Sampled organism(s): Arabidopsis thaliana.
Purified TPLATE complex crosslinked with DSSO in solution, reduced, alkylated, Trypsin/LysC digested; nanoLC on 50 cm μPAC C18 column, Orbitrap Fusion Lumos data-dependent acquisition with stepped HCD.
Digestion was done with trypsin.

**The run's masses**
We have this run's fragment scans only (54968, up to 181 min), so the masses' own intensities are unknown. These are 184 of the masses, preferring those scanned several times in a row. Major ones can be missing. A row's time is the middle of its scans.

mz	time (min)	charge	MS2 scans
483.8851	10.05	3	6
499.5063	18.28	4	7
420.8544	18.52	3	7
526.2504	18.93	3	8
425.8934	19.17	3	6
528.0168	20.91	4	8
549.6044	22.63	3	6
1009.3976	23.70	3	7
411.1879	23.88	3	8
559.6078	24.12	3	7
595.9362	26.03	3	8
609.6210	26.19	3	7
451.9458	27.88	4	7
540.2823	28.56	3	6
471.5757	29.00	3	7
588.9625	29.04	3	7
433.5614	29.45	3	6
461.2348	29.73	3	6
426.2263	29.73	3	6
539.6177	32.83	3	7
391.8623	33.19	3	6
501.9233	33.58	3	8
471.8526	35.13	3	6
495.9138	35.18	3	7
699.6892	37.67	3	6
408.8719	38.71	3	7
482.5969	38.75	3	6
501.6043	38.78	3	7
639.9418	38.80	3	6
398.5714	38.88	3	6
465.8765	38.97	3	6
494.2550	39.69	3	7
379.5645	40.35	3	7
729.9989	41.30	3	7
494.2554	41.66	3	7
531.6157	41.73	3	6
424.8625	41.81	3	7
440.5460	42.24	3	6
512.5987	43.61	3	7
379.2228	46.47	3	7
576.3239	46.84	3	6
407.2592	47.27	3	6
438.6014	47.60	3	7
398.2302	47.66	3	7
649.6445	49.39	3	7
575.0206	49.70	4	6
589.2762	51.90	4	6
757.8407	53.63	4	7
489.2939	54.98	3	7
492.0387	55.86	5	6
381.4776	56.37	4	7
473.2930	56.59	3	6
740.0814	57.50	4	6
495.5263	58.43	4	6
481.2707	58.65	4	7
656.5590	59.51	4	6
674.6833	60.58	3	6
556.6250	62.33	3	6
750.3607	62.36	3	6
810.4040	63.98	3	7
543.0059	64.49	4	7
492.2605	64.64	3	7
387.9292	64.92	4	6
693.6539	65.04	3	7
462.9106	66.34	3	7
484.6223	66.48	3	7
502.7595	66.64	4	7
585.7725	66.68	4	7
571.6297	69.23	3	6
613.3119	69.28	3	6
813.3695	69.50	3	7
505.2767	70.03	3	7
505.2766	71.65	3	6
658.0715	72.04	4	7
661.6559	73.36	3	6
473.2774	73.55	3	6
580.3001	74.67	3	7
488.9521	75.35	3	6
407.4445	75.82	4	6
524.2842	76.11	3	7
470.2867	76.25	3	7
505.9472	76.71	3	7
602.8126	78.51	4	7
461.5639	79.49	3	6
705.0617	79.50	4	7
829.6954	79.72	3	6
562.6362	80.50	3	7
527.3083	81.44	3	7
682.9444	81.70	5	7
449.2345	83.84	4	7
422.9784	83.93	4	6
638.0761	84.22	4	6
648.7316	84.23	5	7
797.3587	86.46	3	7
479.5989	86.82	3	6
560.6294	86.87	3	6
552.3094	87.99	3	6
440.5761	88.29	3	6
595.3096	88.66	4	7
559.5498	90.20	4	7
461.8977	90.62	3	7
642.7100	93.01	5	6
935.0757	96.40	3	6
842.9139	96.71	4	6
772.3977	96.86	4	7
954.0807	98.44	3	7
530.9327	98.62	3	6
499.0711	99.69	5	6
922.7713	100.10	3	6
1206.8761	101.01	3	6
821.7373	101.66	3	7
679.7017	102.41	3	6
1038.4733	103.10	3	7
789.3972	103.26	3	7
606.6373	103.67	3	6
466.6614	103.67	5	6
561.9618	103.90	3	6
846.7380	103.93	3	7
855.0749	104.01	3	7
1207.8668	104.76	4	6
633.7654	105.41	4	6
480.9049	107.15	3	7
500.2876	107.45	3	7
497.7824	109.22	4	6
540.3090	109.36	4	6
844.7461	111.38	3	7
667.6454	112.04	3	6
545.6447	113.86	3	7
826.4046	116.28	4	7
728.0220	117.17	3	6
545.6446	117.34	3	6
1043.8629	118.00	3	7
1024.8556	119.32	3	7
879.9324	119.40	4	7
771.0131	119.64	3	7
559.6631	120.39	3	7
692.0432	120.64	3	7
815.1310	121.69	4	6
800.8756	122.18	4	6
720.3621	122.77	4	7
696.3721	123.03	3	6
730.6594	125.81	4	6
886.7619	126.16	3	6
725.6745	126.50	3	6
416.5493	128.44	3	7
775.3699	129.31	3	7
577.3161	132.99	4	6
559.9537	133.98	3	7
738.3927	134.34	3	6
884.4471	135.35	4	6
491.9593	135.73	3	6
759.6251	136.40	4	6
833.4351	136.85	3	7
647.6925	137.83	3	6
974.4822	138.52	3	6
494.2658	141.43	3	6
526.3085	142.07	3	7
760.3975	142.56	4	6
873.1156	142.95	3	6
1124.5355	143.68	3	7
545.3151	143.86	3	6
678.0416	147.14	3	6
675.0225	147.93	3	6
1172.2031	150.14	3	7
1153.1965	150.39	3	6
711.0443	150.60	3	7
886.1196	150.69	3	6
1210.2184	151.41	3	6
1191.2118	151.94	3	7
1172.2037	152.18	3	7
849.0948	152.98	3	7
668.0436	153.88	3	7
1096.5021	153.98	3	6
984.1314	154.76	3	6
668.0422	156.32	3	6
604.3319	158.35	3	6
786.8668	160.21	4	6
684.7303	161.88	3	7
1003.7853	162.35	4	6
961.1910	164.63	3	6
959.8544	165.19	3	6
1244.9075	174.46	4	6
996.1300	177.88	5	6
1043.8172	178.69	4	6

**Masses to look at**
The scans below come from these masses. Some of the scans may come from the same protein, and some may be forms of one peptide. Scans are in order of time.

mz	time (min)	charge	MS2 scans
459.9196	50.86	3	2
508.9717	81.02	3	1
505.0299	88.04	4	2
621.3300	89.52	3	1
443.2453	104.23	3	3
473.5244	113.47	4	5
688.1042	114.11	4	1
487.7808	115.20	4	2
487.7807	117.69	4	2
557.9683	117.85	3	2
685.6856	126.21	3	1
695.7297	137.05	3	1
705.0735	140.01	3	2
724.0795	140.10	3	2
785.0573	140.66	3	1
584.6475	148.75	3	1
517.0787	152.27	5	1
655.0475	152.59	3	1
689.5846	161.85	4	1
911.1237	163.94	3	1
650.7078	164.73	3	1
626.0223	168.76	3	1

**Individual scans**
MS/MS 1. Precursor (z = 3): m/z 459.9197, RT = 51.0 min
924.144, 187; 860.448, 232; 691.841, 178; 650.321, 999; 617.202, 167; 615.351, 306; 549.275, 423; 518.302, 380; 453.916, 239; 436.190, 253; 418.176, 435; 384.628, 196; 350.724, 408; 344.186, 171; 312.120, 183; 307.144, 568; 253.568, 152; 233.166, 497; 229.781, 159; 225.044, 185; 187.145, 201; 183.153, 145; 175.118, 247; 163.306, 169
Ion assignments:
650.321  y5+
307.144  y2+
233.166  a2+
418.176  y3-H2O+
549.275  y4+
518.302  b4+
615.351  b5+
436.190  y3+
453.916  precursor-H2O+++
860.448  y7+
344.186  internal TLE
Proposed peptide: FLKEPLTLEC(cam)K
Match probability: 99%
Competing matches: n/a
From: Phosphatidylinositol 3-and 4-kinase family protein with FAT domain-containing protein (TRA1A, F4IPJ1)

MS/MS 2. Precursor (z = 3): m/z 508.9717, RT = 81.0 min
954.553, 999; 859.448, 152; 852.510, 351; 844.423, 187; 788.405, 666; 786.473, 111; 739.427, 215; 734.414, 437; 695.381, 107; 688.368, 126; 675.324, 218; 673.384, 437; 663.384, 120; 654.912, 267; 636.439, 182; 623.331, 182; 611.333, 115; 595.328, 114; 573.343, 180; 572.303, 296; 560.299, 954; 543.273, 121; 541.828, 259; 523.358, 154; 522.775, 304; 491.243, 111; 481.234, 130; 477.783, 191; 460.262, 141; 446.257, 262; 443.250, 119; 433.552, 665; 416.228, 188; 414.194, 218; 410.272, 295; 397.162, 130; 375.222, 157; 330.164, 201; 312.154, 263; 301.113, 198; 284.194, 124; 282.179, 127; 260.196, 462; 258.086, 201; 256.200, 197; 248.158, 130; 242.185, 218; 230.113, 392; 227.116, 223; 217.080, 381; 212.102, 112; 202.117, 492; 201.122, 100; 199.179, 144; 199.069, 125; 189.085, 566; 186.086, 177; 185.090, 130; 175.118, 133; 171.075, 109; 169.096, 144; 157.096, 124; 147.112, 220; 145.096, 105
Ion assignments:
954.553  y9+
560.299  y5+
189.085  a2+
260.196  y2+
673.384  y6+
217.080  b2+
852.510  b8+
410.272  internal LKPA
654.912  y12++
312.154  b3-H2O+
446.257  y4+
541.828  y10++
147.112  y1+
242.185  y2-H2O+
414.194  internal INAD
739.427  b7+
330.164  b3+
301.113  internal NAD
477.783  y9++
186.086  internal NA
375.222  y3+
169.096  internal PA
282.179  internal PAL
199.069  b2-H2O+
543.273  y5-NH3+
443.250  b4+
786.473  y7+
Proposed peptide: DTLLKPALINADLK
Match probability: 99%
Competing matches: n/a
From: ARM repeat superfamily protein (At1g12930, F4HNZ9)

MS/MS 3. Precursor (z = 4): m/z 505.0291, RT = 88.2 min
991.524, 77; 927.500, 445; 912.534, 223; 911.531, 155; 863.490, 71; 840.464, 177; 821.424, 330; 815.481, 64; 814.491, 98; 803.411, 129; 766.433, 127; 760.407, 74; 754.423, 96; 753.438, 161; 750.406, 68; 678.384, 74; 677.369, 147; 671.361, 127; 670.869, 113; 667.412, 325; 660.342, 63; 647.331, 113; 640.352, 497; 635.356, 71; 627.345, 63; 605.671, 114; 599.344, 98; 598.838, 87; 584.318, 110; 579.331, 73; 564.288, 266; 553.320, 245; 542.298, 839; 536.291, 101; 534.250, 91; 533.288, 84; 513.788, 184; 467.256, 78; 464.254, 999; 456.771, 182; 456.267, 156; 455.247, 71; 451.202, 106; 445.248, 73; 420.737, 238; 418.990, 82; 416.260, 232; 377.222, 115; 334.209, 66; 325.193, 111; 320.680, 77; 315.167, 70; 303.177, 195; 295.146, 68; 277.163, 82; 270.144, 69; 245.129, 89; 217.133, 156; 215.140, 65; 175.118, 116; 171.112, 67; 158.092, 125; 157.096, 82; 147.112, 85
Ion assignments:
464.254  y9++
542.298  y11++
640.352  y6+
927.500  y9+
821.424  b8+
564.288  b5+
553.320  y5+
420.737  y8++
416.260  y4+
303.177  y3+
513.788  y10++
840.464  y8+
753.438  y7+
677.369  b6+
803.411  b8-H2O+
158.092  a2+
175.118  y1+
377.222  y7++
670.869  y14++
451.202  b4+
536.291  y5-NH3+
599.344  y12++ 13C
598.838  y12++
533.288  y11-H2O++
157.096  internal GV
277.163  y5++
320.680  y6++
991.524  b10+
455.247  y9-H2O++
315.167  internal SGLG
171.112  internal GL
660.342  b6-NH3+
627.345  y13++
Proposed peptide: NAQHLLSGLGVSSLSHIAGR
Match probability: 99%
Competing matches: n/a
From: Ubiquitin-like domain-containing protein (Q9FH07)

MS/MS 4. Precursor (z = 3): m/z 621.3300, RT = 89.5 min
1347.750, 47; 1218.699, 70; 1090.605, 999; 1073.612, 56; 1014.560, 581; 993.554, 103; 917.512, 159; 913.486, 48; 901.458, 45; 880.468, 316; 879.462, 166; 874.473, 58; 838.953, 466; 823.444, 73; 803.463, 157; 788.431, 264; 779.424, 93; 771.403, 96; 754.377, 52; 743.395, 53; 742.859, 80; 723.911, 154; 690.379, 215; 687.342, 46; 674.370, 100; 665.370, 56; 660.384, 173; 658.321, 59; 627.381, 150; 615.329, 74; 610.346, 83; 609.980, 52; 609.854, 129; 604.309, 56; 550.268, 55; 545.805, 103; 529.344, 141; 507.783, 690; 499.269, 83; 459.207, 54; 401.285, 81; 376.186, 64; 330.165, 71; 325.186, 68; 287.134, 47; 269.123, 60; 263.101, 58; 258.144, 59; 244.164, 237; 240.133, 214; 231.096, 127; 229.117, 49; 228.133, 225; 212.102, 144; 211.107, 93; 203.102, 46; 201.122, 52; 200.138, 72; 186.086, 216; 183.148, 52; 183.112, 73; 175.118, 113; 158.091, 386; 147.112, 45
Ion assignments:
1090.605  y9+
838.953  y14++
158.091  a2+
880.468  y7+
788.431  y13++
186.086  b2+
240.133  internal EK-H2O
660.384  y5+
723.911  y12++
529.344  y4+
609.854  y10++
231.096  internal TE
175.118  y1+
545.805  y9++
993.554  y8+
674.370  y11++
779.424  y13-H2O++
211.107  internal EV-H2O
401.285  y3+
615.329  precursor-H2O+++
823.444  y6+
330.165  internal TEV
1218.699  y10+
269.123  b3-H2O+
258.144  internal EK
658.321  b12-H2O++
874.473  y15++
665.370  y11-H2O++
459.207  internal TEVE
201.122  internal EV-CO
754.377  b7-H2O+
229.117  internal EV
1347.750  y11+
287.134  b3+
203.102  internal TE-CO
Proposed peptide: NATEVEKPLGYMQLLR
Match probability: 90%
Competing matches: n/a
From: Phosphatidylinositol 3-and 4-kinase family protein with FAT domain-containing protein (TRA1A, F4IPJ1)

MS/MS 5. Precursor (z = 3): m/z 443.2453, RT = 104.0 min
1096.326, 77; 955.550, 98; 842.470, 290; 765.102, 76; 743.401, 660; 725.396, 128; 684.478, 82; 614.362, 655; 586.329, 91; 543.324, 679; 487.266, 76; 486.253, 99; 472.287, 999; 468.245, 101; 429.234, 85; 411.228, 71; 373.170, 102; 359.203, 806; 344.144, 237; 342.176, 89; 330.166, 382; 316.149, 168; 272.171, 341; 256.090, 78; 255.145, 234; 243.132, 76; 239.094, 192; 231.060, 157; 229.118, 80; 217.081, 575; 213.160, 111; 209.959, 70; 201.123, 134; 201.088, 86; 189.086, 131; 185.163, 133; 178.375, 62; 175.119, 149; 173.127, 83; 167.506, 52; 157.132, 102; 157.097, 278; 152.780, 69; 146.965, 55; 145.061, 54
Ion assignments:
472.287  y4+
359.203  y3+
543.324  y5+
743.401  y7+
614.362  y6+
217.081  internal SE
330.166  internal SEL
272.171  y2+
842.470  y8+
157.097  b2+
255.145  y2-NH3+
316.149  internal VSE
175.119  y1+
201.123  internal LS
185.163  internal LV-CO
189.086  internal SE-CO
725.396  y7-H2O+
213.160  internal LV
373.170  b4+
468.245  b5-H2O+
486.253  b5+
955.550  y9+
342.176  y3-NH3+
201.088  internal EA
429.234  internal VSEL
173.127  internal LS-CO
229.118  internal VE
243.132  internal EL
Proposed peptide: GVSELVEAALSPR
Match probability: 99%
Competing matches: n/a
From: a variant or close relative of Phosphatidylinositol 3-and 4-kinase family protein with FAT domain-containing protein (TRA1A, F4IPJ1)

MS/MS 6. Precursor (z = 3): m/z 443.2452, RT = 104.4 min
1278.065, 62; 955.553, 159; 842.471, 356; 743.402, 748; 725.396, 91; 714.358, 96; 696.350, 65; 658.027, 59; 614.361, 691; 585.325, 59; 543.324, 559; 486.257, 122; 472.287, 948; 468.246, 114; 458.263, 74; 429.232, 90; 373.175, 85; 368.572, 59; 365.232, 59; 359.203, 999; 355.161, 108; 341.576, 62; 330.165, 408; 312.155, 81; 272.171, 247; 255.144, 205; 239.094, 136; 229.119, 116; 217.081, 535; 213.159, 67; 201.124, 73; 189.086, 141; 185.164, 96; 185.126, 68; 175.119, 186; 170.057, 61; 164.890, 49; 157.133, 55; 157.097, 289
The same precursor as scan 5 and at about the same time. The peaks in common include scan 5's y2+, y3+, y4+, y5+, y6+, y7+, y8+ and y9+.
Ion assignments:
359.203  y3+
472.287  y4+
743.402  y7+
614.361  y6+
543.324  y5+
217.081  internal SE
330.165  internal SEL
842.471  y8+
157.097  b2+
272.171  y2+
255.144  y2-NH3+
175.119  y1+
955.553  y9+
189.086  internal SE-CO
486.257  b5+
229.119  internal VE
468.246  b5-H2O+
355.161  b4-H2O+
185.164  internal LV-CO
725.396  y7-H2O+
429.232  internal VSEL
373.175  b4+
312.155  internal SEL-H2O
458.263  a5+
201.124  internal LS
185.126  internal AL
213.159  internal LV
696.350  b7-H2O+
585.325  b6+
157.133  internal AL-CO
Proposed peptide: GVSELVEAALSPR
Match probability: 99%
Competing matches: n/a
From: a variant or close relative of Phosphatidylinositol 3-and 4-kinase family protein with FAT domain-containing protein (TRA1A, F4IPJ1)

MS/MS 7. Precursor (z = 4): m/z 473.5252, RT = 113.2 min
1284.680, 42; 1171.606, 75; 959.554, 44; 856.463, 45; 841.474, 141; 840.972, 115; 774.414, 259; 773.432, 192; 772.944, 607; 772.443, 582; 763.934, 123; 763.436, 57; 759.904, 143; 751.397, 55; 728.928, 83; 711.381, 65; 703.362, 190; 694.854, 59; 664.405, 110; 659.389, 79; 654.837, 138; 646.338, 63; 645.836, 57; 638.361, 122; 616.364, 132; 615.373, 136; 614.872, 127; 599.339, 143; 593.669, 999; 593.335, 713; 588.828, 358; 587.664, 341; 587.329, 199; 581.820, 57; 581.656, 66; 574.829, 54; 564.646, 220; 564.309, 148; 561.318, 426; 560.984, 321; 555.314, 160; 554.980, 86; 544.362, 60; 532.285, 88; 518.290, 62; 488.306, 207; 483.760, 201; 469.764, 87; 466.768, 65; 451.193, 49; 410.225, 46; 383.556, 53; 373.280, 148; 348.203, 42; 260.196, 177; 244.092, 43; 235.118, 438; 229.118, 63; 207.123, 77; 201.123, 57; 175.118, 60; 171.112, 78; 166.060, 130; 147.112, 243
Ion assignments:
593.669  y15+++ 13C
593.335  y15+++
772.944  y13++ 13C
772.443  y13++
561.318  y14+++ 13C
588.828  b10++
560.984  y14+++
147.112  y1+
488.306  y4+
260.196  y2+
373.280  y3+
759.904  b13++
599.339  y5-NH3+
841.474  y14++ 13C
615.373  y10++ 13C
616.364  y5+
614.872  y10++
763.934  y13-NH3++
638.361  b11++
840.972  y14++
664.405  y11++
728.928  y12++
466.768  b8++
763.436  y13-H2O++
751.397  b13-NH3++
451.193  internal PHSE
959.554  y8+
348.203  b3+
Proposed peptide: LPHSEVLRPFVQDLLK
Match probability: 99%
Competing matches: n/a
From: Phosphatidylinositol 3-and 4-kinase family protein with FAT domain-containing protein (TRA1A, F4IPJ1)

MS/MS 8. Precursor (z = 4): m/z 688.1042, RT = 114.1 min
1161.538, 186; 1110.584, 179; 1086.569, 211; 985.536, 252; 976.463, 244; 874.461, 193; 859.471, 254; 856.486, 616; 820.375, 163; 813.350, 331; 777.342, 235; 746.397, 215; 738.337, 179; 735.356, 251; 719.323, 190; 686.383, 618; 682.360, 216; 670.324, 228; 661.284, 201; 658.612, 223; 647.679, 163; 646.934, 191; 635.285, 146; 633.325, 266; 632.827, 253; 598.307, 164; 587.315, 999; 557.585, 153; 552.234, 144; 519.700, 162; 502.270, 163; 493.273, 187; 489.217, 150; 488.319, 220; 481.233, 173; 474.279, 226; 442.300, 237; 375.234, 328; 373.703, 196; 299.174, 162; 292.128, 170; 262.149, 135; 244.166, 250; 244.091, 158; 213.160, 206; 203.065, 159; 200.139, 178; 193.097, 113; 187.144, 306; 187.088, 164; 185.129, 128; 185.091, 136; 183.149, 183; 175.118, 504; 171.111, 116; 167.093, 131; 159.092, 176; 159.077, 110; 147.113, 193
Ion assignments:
587.315  y5+
686.383  y6+
856.486  y8+
175.118  y1+
375.234  y3+
633.325  b12++ 13C
859.471  b8+
632.827  b12++
985.536  y9+
682.360  b13++
746.397  b7+
1086.569  y10+
373.703  b7++
493.273  y9++
292.128  internal GSF
502.270  b10++
262.149  y2+
Proposed peptide: HVSHSVVLGSFNVGDQTEGIVPDLSR
Match probability: 99%
Competing matches: n/a
From: Ubiquitin-like domain-containing protein (Q9FH07)

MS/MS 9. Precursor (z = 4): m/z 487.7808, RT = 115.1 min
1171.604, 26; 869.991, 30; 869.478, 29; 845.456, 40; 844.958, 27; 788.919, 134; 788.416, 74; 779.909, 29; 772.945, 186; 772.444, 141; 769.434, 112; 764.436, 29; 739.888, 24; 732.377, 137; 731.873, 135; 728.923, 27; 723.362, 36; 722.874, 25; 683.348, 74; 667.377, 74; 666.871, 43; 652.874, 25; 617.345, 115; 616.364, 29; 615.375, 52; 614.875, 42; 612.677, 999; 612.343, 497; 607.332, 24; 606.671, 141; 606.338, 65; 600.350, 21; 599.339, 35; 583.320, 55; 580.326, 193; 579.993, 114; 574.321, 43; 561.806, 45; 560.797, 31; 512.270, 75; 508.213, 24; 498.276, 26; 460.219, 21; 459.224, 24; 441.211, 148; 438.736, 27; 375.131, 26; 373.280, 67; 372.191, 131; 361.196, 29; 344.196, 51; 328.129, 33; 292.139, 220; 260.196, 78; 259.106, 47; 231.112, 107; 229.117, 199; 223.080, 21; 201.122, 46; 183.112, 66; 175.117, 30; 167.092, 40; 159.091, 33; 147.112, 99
Against scan 7, the neutral mass is about 57.02 Da heavier. Recurring here: scan 7's y1+, y2+, y3+, y5+, y10++, y12++ and y13++. Shifted by that mass, divided by the ion's charge: that scan's b10++ to 617.345, b11++ to 666.871, b13++ to 788.416, y14++ to 869.478, y14+++ to 579.993.
Ion assignments:
612.677  y15+++ 13C
612.343  y15+++
580.326  y14+++ 13C
772.945  y13++ 13C
772.444  y13++
788.919  b13++ 13C
617.345  b10++
579.993  y14+++
147.112  y1+
260.196  y2+
788.416  b13++
373.280  y3+
615.375  y10++ 13C
344.196  internal PFV
666.871  b11++
614.875  y10++
845.456  b14++ 13C
599.339  y5-NH3+
779.909  b13-NH3++
869.478  y14++
616.364  y5+
728.923  y12++
844.958  b14++
508.213  internal PH(cam)SE
Proposed peptide: LPH(cam)SEVLRPFVQDLLK
Match probability: 75%
Competing matches: (cam)-LPHSEVLRPFVQDLLK 10%; another sequence or form 15%
The fragments leave the site open.
From: Phosphatidylinositol 3-and 4-kinase family protein with FAT domain-containing protein (TRA1A, F4IPJ1)

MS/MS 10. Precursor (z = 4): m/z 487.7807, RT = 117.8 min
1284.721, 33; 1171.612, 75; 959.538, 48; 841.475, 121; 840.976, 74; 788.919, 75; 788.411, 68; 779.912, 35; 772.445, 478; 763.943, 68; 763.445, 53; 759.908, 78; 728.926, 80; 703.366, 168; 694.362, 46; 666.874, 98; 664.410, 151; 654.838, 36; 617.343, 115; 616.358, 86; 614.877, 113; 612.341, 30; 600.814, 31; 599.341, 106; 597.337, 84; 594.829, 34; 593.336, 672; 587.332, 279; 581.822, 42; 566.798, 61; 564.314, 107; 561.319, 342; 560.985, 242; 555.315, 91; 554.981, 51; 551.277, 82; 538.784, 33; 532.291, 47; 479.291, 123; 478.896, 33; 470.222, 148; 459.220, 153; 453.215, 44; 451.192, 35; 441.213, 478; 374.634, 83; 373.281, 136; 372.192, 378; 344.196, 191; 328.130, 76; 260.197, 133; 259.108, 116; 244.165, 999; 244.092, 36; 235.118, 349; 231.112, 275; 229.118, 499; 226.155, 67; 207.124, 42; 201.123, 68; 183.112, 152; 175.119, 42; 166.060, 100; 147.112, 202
Ion assignments:
772.445  y13++
147.112  y1+
344.196  internal PFV
664.410  y11++
373.281  y3+
260.197  y2+
617.343  b10++
614.877  y10++
599.341  y5-NH3+
666.874  b11++
616.358  y5+
728.926  y12++
788.919  b13++ 13C
763.943  y13-NH3++
788.411  b13++
763.445  y13-H2O++
959.538  y8+
779.912  b13-NH3++
612.341  y15+++
Proposed peptide: LPH(cam)SEVLRPFVQDLLK
Match probability: 35%
Competing matches: (cam)-LPHSEVLRPFVQDLLK 30%; another sequence or form 35%
The fragments leave the site open.
From: Phosphatidylinositol 3-and 4-kinase family protein with FAT domain-containing protein (TRA1A, F4IPJ1), if the peptide is right

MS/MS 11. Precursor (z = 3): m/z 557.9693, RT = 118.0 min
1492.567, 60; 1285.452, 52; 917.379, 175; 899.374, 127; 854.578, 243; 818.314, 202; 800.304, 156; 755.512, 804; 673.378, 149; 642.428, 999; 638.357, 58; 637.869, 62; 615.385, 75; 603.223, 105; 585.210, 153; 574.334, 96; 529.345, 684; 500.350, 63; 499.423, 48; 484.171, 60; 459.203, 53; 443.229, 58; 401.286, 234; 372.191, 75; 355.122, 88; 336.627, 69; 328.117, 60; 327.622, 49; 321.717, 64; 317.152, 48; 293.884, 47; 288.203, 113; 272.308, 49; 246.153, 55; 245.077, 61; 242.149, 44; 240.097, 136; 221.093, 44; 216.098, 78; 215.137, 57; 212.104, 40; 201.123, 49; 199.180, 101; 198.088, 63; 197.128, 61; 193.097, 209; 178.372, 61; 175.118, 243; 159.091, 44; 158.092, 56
Ion assignments:
642.428  y5+
755.512  y6+
529.345  y4+
854.578  y7+
175.118  y1+
401.286  y3+
818.314  b7+
917.379  b8+
800.304  b7-H2O+
585.210  b5-H2O+
240.097  b2-H2O+
899.374  b8-H2O+
288.203  y2+
603.223  b5+
355.122  b3-H2O+
216.098  internal SQ
321.717  y5++
198.088  internal SQ-H2O
245.077  internal DE
484.171  b4-H2O+
158.092  y1-NH3+
242.149  internal IQ
Proposed peptide: EQDETSQVLIQILR
Match probability: 99%
Competing matches: n/a
From: a variant or close relative of Phosphatidylinositol 3-and 4-kinase family protein with FAT domain-containing protein (TRA1A, F4IPJ1)

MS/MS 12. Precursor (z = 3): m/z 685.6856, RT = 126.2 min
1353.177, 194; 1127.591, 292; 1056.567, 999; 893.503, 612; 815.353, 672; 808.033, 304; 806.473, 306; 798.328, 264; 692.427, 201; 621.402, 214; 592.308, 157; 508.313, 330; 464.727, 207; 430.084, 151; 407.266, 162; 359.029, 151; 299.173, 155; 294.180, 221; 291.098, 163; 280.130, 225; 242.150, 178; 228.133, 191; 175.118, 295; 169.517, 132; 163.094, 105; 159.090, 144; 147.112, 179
Ion assignments:
1056.567  y9+
815.353  b8+
893.503  y8+
508.313  y4+
806.473  y7+
1127.591  y10+
798.328  b8-NH3+
294.180  y2+
621.402  y5+
692.427  y6+
228.133  b2+
147.112  y1+
407.266  y3+
Proposed peptide: LNDTEGANLAYSNAITLFK
Match probability: 99%
Competing matches: n/a
From: a variant or close relative of Phosphatidylinositol 3-and 4-kinase family protein with FAT domain-containing protein (TRA1A, F4IPJ1)

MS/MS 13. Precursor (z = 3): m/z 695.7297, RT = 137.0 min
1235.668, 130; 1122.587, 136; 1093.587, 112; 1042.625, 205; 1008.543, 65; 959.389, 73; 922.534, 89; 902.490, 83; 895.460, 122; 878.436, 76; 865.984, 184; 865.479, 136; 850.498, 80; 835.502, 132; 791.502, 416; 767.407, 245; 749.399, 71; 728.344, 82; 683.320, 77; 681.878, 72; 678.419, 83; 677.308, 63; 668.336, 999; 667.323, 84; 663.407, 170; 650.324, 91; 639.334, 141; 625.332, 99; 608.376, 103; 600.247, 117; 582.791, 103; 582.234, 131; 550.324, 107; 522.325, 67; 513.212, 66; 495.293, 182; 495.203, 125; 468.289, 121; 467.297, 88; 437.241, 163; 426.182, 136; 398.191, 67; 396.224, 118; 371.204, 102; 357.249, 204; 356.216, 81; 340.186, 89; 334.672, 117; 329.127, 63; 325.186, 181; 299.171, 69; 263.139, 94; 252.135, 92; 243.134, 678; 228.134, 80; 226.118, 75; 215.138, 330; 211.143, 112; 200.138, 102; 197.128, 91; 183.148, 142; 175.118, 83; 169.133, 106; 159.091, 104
Ion assignments:
668.336  y6+
243.134  b2+
215.138  a2+
767.407  y7+
865.984  y16++ 13C
495.293  internal PVQAV
325.186  internal PVQ
1122.587  y10+
865.479  y16++
1235.668  y11+
895.460  y8+
396.224  internal PVQA
334.672  y6++
608.376  internal PVQAVL
371.204  y3+
650.324  y6-H2O+
340.186  internal ELP
356.216  b3+
850.498  b8+
878.436  y8-NH3+
749.399  y7-H2O+
299.171  internal VQA
1008.543  y9+
Proposed peptide: LELPVQAVLNLQVPAEHSK
Match probability: 99%
Competing matches: n/a
From: a variant or close relative of Phosphatidylinositol 3-and 4-kinase family protein with FAT domain-containing protein (TRA1A, F4IPJ1)

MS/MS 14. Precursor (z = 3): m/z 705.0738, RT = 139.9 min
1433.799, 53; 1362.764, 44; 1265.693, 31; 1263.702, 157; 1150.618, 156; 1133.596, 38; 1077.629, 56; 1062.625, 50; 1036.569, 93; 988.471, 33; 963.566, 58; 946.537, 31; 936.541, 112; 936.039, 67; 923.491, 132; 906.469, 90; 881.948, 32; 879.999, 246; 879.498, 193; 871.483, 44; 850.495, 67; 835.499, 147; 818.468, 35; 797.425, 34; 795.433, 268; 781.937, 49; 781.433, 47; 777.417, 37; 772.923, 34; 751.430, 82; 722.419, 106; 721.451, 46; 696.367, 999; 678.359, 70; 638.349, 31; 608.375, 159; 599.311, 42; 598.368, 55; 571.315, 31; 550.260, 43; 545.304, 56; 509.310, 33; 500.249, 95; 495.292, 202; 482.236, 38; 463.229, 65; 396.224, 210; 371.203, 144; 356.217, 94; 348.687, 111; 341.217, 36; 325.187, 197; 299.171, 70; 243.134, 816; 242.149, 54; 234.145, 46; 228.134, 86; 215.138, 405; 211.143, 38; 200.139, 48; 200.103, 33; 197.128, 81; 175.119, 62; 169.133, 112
Ion assignments:
696.367  y6+
243.134  b2+
215.138  a2+
795.433  y7+
879.999  y16++ 13C
396.224  internal PVQA
495.292  internal PVQAV
325.187  internal PVQ
879.498  y16++
608.375  internal PVQAVL
1263.702  y11+
1150.618  y10+
371.203  y3+
923.491  y8+
169.133  internal PV-CO
936.541  y17++ 13C
348.687  y6++
500.249  y4+
356.217  b3+
1036.569  y9+
906.469  y8-NH3+
228.134  internal VQ
751.430  b7+
197.128  internal PV
299.171  internal VQA
678.359  y6-H2O+
936.039  y17++
850.495  b8+
463.229  internal PVEH
1077.629  b10+
242.149  internal LQ
1433.799  y13+
781.937  y14++ 13C
200.139  internal VQ-CO
781.433  y14++
234.145  y2+
1362.764  y12+
550.260  internal PVEHS
599.311  y5+
482.236  y4-H2O+
211.143  internal LP
1133.596  y10-NH3+
777.417  y7-H2O+
341.217  internal LNL
772.923  y14-NH3++
200.103  internal QA
Proposed peptide: LELPVQAVLNLQVPVEHSK
Match probability: 99%
Competing matches: n/a
From: Phosphatidylinositol 3-and 4-kinase family protein with FAT domain-containing protein (TRA1A, F4IPJ1)

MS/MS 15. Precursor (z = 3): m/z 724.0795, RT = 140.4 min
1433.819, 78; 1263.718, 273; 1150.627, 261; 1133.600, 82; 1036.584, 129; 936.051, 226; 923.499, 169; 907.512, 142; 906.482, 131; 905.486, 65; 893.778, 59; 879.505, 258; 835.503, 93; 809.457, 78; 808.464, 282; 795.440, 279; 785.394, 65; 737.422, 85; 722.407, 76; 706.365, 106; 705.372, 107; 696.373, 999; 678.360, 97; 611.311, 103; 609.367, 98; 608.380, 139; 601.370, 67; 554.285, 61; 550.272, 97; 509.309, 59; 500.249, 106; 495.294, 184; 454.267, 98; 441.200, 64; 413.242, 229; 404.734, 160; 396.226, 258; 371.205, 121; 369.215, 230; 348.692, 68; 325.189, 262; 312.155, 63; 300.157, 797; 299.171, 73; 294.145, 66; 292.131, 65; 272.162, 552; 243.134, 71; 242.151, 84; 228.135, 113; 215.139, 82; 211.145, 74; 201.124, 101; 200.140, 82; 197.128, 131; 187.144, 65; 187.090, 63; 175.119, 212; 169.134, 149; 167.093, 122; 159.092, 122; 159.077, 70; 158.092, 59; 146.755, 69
Compared with scan 14, this peptide measures about 57.02 Da heavier. Recurring here: that scan's y7+, y8+, y9+, y10+, y11+, y13+, y16++ and y17++. Shifted by that mass: that scan's b2+ to 300.157, b3+ to 413.242, b7+ to 808.464.
Ion assignments:
696.373  y6+
300.157  b2+
272.162  a2+
808.464  b7+
795.440  y7+
1263.718  y11+
325.189  internal PVQ
1150.627  y10+
396.226  internal PVQA
879.505  y16++
413.242  b3+
936.051  y17++
495.294  internal PVQAV
923.499  y8+
169.134  internal PV-CO
608.380  internal PVQAVL
906.482  y8-NH3+
197.128  internal PV
1036.584  y9+
371.205  y3+
228.135  internal VQ
500.249  y4+
609.367  b5+
678.360  y6-H2O+
737.422  b6+
242.151  internal LQ
1133.600  y10-NH3+
200.140  internal VQ-CO
215.139  internal EL-CO
1433.819  y13+
211.145  internal LP
299.171  internal VQA
243.134  internal EL
348.692  y6++
905.486  y8-H2O+
Proposed peptide: (cam)-LELPVQAVLNLQVPVEHSK
Match probability: 50%
Competing matches: LE(cam)LPVQAVLNLQVPVEHSK 20%; another sequence or form 30%
The fragments leave the site open.
From: Phosphatidylinositol 3-and 4-kinase family protein with FAT domain-containing protein (TRA1A, F4IPJ1), if the peptide is right

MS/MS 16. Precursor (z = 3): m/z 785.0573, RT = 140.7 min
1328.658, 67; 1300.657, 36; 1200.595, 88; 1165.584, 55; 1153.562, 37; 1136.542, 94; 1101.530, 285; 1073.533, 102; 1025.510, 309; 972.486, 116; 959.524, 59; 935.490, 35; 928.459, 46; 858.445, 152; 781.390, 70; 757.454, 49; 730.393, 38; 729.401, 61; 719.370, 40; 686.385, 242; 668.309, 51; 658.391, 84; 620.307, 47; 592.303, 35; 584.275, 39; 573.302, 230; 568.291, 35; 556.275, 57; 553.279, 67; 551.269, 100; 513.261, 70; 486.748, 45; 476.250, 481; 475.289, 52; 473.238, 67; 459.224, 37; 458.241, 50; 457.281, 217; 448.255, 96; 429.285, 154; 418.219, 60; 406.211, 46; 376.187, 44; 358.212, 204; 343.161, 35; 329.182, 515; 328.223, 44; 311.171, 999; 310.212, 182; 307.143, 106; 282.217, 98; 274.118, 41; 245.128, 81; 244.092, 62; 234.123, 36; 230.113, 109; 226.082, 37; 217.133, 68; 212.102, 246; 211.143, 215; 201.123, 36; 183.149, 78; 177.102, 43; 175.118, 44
Ion assignments:
1025.510  y8+
1101.530  b9+
358.212  internal PFL
858.445  b7+
972.486  b8+
307.143  y2+
1073.533  a9+
551.269  b9++
1136.542  y9-NH3+
1200.595  b10+
781.390  y6+
513.261  y8++
473.238  internal PFLD
1328.658  b11+
553.279  y4+
729.401  b6+
418.219  b3+
668.309  y5+
620.307  internal PFLDF
928.459  y7+
406.211  y3+
486.748  b8++
376.187  internal FLD
719.370  internal PFLDFV
1153.562  y9+
234.123  a2+
1300.657  a11+
343.161  internal NEV
Proposed peptide: NFRPTLENEVQPFLDFVC(cam)K
Match probability: 99%
Competing matches: n/a
From: Phosphatidylinositol 3-and 4-kinase family protein with FAT domain-containing protein (TRA1A, F4IPJ1)

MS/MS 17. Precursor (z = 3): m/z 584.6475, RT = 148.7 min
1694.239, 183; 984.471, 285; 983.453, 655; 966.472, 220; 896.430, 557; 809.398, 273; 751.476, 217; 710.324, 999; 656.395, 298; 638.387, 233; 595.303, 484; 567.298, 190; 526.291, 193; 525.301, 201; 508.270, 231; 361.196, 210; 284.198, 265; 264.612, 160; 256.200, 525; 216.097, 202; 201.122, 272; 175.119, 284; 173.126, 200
Ion assignments:
710.324  y5+
983.453  y8+
896.430  y7+
595.303  y4+
656.395  b6+
175.119  y1+
809.398  y6+
201.122  internal LS
638.387  b6-H2O+
508.270  y3+
751.476  b7-H2O+
361.196  y2+
525.301  b5-H2O+
526.291  b5-NH3+
Proposed peptide: QLSTLLLSSVDSFWR
Match probability: 99%
Competing matches: n/a
From: a variant or close relative of Phosphatidylinositol 3-and 4-kinase family protein with FAT domain-containing protein (TRA1A, F4IPJ1)

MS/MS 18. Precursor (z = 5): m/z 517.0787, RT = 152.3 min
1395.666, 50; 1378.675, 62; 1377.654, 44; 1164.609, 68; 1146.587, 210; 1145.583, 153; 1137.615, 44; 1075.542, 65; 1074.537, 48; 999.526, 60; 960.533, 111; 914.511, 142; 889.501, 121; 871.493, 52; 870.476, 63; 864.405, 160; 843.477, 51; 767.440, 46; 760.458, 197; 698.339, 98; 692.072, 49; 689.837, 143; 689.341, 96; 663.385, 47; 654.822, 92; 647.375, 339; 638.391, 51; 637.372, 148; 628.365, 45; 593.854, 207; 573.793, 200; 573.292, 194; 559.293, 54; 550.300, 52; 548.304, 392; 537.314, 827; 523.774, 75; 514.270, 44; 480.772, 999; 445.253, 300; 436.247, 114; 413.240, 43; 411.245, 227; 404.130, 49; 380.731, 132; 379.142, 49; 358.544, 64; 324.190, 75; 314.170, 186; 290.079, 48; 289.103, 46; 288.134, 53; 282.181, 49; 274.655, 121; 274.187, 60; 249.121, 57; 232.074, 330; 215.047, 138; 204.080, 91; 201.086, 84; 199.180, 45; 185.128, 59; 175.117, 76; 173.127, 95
Ion assignments:
480.772  y8++
537.314  y9++
548.304  y4+
647.375  y5+
232.074  b2+
445.253  y7++
411.245  y3+
1146.587  b10+ 13C
593.854  y10++
573.793  b10++ 13C
760.458  y6+
573.292  b10++
314.170  internal LAE
864.405  b7+
1145.583  b10+
637.372  y11++
689.837  b12-H2O++ 13C
380.731  y6++
889.501  y7+
274.655  y4++
436.247  y7-H2O++
960.533  y8+
698.339  b12++
689.341  b12-H2O++
654.822  b11++
204.080  a2+
201.086  internal AE
175.117  y1+
324.190  y5++
358.544  y9+++
274.187  y2+
185.128  internal LA
871.493  y7-H2O+
1395.666  b12+
282.181  internal PLA
379.142  b3+
692.072  y18+++
1074.537  b9+
628.365  y11-H2O++
1377.654  b12-H2O+
413.240  internal AEIV
Proposed peptide: AC(cam)FESLRPLAYSLLAEIVHHVR
Match probability: 99%
Competing matches: n/a
From: Phosphatidylinositol 3-and 4-kinase family protein with FAT domain-containing protein (TRA1A, F4IPJ1)

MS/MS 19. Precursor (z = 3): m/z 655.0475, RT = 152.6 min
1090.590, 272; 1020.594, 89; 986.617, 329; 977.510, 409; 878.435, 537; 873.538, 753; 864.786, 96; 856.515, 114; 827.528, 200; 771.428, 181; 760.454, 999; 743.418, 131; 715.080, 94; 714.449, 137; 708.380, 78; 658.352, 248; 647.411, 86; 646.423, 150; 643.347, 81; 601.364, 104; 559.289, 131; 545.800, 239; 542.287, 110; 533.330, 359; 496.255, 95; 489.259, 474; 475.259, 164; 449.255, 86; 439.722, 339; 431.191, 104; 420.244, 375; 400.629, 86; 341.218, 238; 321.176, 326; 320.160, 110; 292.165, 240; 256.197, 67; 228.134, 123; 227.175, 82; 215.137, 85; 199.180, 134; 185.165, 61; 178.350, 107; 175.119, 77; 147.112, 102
Ion assignments:
760.454  y7+
873.538  y8+
878.435  b7+
489.259  b8++
977.510  b8+
420.244  y4+
533.330  y5+
439.722  b7++
986.617  y9+
321.176  y3+
1090.590  b9+
292.165  a2+
545.800  b9++
341.218  internal LIN
199.180  internal LI-CO
743.418  y7-NH3+
228.134  internal IN
856.515  y8-NH3+
320.160  b2+
431.191  internal PFAD
147.112  y1+
227.175  internal LI
643.347  internal PFADVL
Proposed peptide: (cam)-VYKPFADVLINLLVSSK
Match probability: 50%
Competing matches: another sequence or form 50%
From: Phosphatidylinositol 3-and 4-kinase family protein with FAT domain-containing protein (TRA1A, F4IPJ1), if the peptide is right

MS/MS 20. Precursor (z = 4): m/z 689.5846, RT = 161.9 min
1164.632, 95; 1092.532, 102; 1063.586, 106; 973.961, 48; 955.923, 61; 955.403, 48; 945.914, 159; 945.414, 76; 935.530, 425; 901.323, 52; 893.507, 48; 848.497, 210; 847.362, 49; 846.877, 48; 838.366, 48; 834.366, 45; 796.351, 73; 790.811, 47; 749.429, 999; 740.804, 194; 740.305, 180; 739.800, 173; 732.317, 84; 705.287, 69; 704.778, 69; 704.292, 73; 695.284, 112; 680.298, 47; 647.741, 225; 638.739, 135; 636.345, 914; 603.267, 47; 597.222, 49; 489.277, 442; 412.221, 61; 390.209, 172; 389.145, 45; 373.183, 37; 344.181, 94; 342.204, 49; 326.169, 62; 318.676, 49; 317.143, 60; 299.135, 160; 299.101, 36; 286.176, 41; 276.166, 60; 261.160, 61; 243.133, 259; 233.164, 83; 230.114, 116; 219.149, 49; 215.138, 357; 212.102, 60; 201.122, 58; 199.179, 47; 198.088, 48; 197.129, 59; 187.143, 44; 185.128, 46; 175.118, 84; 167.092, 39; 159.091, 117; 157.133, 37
Ion assignments: -
Proposed peptide: not identified

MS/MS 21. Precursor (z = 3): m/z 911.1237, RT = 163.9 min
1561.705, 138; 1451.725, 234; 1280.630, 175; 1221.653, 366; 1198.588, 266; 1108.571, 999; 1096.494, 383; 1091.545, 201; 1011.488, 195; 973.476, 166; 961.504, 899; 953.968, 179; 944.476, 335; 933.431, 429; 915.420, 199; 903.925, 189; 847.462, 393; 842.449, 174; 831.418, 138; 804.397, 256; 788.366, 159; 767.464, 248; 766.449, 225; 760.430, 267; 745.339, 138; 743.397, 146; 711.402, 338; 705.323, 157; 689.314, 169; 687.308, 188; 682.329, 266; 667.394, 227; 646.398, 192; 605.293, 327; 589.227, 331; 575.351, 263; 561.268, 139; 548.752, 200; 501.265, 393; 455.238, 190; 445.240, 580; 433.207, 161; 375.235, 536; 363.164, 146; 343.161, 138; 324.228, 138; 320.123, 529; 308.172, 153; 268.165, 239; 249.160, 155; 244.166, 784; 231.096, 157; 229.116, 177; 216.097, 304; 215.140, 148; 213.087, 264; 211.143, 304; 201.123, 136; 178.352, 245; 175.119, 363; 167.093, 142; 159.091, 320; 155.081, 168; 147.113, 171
Ion assignments:
1108.571  y10+
961.504  y9+
375.235  y3+
933.431  b8+
847.462  y8+
1096.494  b9+
1221.653  y11+
175.119  y1+
944.476  y9-NH3+
589.227  b5-NH3+
216.097  b2+
760.430  y7+
213.087  internal TE-H2O
575.351  y5+
804.397  b7+
1091.545  y10-NH3+
915.420  b8-H2O+
687.308  b6-H2O+
229.116  internal VE
231.096  internal TE
705.323  b6+
215.140  internal IT
743.397  y7-NH3+
363.164  b3+
343.161  internal QDV
201.123  internal SI
Proposed peptide: QSFQDVVEYLATELFNSNASITVR
Match probability: 99%
Competing matches: n/a
From: a variant or close relative of Phosphatidylinositol 3-and 4-kinase family protein with FAT domain-containing protein (TRA1A, F4IPJ1)

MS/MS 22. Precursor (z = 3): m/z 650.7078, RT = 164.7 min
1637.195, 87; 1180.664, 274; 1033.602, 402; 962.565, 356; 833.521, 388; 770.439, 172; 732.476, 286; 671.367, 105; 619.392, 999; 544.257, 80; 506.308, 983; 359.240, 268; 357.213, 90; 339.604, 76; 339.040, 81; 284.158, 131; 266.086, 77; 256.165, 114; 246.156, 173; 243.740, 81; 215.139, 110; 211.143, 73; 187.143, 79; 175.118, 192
Ion assignments:
619.392  y5+
506.308  y4+
1033.602  y9+
833.521  y7+
962.565  y8+
732.476  y6+
1180.664  y10+
359.240  y3+
175.118  y1+
246.156  y2+
770.439  b8+
256.165  b3+
215.139  internal LT
671.367  b7+
357.213  b4+
187.143  internal LT-CO
Proposed peptide: AALTSLNVFAETLLFLAR
Match probability: 99%
Competing matches: n/a
From: a variant or close relative of Phosphatidylinositol 3-and 4-kinase family protein with FAT domain-containing protein (TRA1A, F4IPJ1)

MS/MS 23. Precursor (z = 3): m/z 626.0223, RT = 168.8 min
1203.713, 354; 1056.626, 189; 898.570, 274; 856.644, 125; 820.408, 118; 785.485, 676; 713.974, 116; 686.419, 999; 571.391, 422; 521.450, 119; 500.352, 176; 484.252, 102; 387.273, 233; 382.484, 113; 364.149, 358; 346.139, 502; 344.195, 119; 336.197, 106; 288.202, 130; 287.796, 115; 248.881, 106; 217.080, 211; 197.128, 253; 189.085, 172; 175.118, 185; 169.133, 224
Ion assignments:
686.419  y6+
785.485  y7+
346.139  b3-H2O+
571.391  y5+
364.149  b3+
1203.713  y11+
898.570  y8+
197.128  internal PV
387.273  y3+
169.133  internal PV-CO
217.080  b2+
1056.626  y10+
175.118  y1+
500.352  y4+
189.085  a2+
288.202  y2+
344.195  internal PVF
820.408  b7+
Proposed peptide: DTFLPVFSALVDALVLR
Match probability: 99%
Competing matches: n/a
From: ARM repeat superfamily protein (At1g12930, F4HNZ9)

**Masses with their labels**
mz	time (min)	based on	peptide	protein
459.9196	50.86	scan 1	FLKEPLTLEC(cam)K	TRA1A
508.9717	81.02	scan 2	DTLLKPALINADLK	ARM repeat superfamily protein (F4HNZ9)
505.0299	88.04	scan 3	NAQHLLSGLGVSSLSHIAGR	Ubiquitin-like domain-containing protein (Q9FH07)
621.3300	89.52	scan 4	NATEVEKPLGYMQLLR	TRA1A
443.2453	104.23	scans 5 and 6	GVSELVEAALSPR	a variant or close relative of TRA1A
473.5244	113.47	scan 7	LPHSEVLRPFVQDLLK	TRA1A
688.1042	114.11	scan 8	HVSHSVVLGSFNVGDQTEGIVPDLSR	Ubiquitin-like domain-containing protein (Q9FH07)
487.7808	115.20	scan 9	LPH(cam)SEVLRPFVQDLLK (site uncertain)	TRA1A
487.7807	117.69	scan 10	LPH(cam)SEVLRPFVQDLLK (only a guess)	TRA1A, if the peptide is right
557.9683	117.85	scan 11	EQDETSQVLIQILR	a variant or close relative of TRA1A
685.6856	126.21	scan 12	LNDTEGANLAYSNAITLFK	a variant or close relative of TRA1A
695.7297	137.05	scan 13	LELPVQAVLNLQVPAEHSK	a variant or close relative of TRA1A
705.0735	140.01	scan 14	LELPVQAVLNLQVPVEHSK	TRA1A
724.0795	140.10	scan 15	(cam)-LELPVQAVLNLQVPVEHSK (uncertain)	TRA1A, if the peptide is right
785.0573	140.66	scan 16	NFRPTLENEVQPFLDFVC(cam)K	TRA1A
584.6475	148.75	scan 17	QLSTLLLSSVDSFWR	a variant or close relative of TRA1A
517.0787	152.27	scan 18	AC(cam)FESLRPLAYSLLAEIVHHVR	TRA1A
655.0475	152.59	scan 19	(cam)-VYKPFADVLINLLVSSK (only a guess)	TRA1A, if the peptide is right
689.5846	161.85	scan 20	unknown	-
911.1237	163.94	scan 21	QSFQDVVEYLATELFNSNASITVR	a variant or close relative of TRA1A
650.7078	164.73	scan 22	AALTSLNVFAETLLFLAR	a variant or close relative of TRA1A
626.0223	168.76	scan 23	DTFLPVFSALVDALVLR	ARM repeat superfamily protein (F4HNZ9)

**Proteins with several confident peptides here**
- Scans 1, 4, 5, 6, 7, 9, 11, 12, 13, 14, 16, 17, 18, 21 and 22: 13 peptides of Phosphatidylinositol 3-and 4-kinase family protein with FAT domain-containing protein (TRA1A, F4IPJ1) or of its close relatives. Scans 10, 15 and 19 may belong here too.
- Scans 2 and 23: 2 peptides of ARM repeat superfamily protein (At1g12930, F4HNZ9). These scans cover residues 272-285 and 363-379 of its 1005 residues.
- Scans 3 and 8: 2 peptides of Ubiquitin-like domain-containing protein (Q9FH07). These scans cover residues 152-177 and 332-351 of its 902 residues.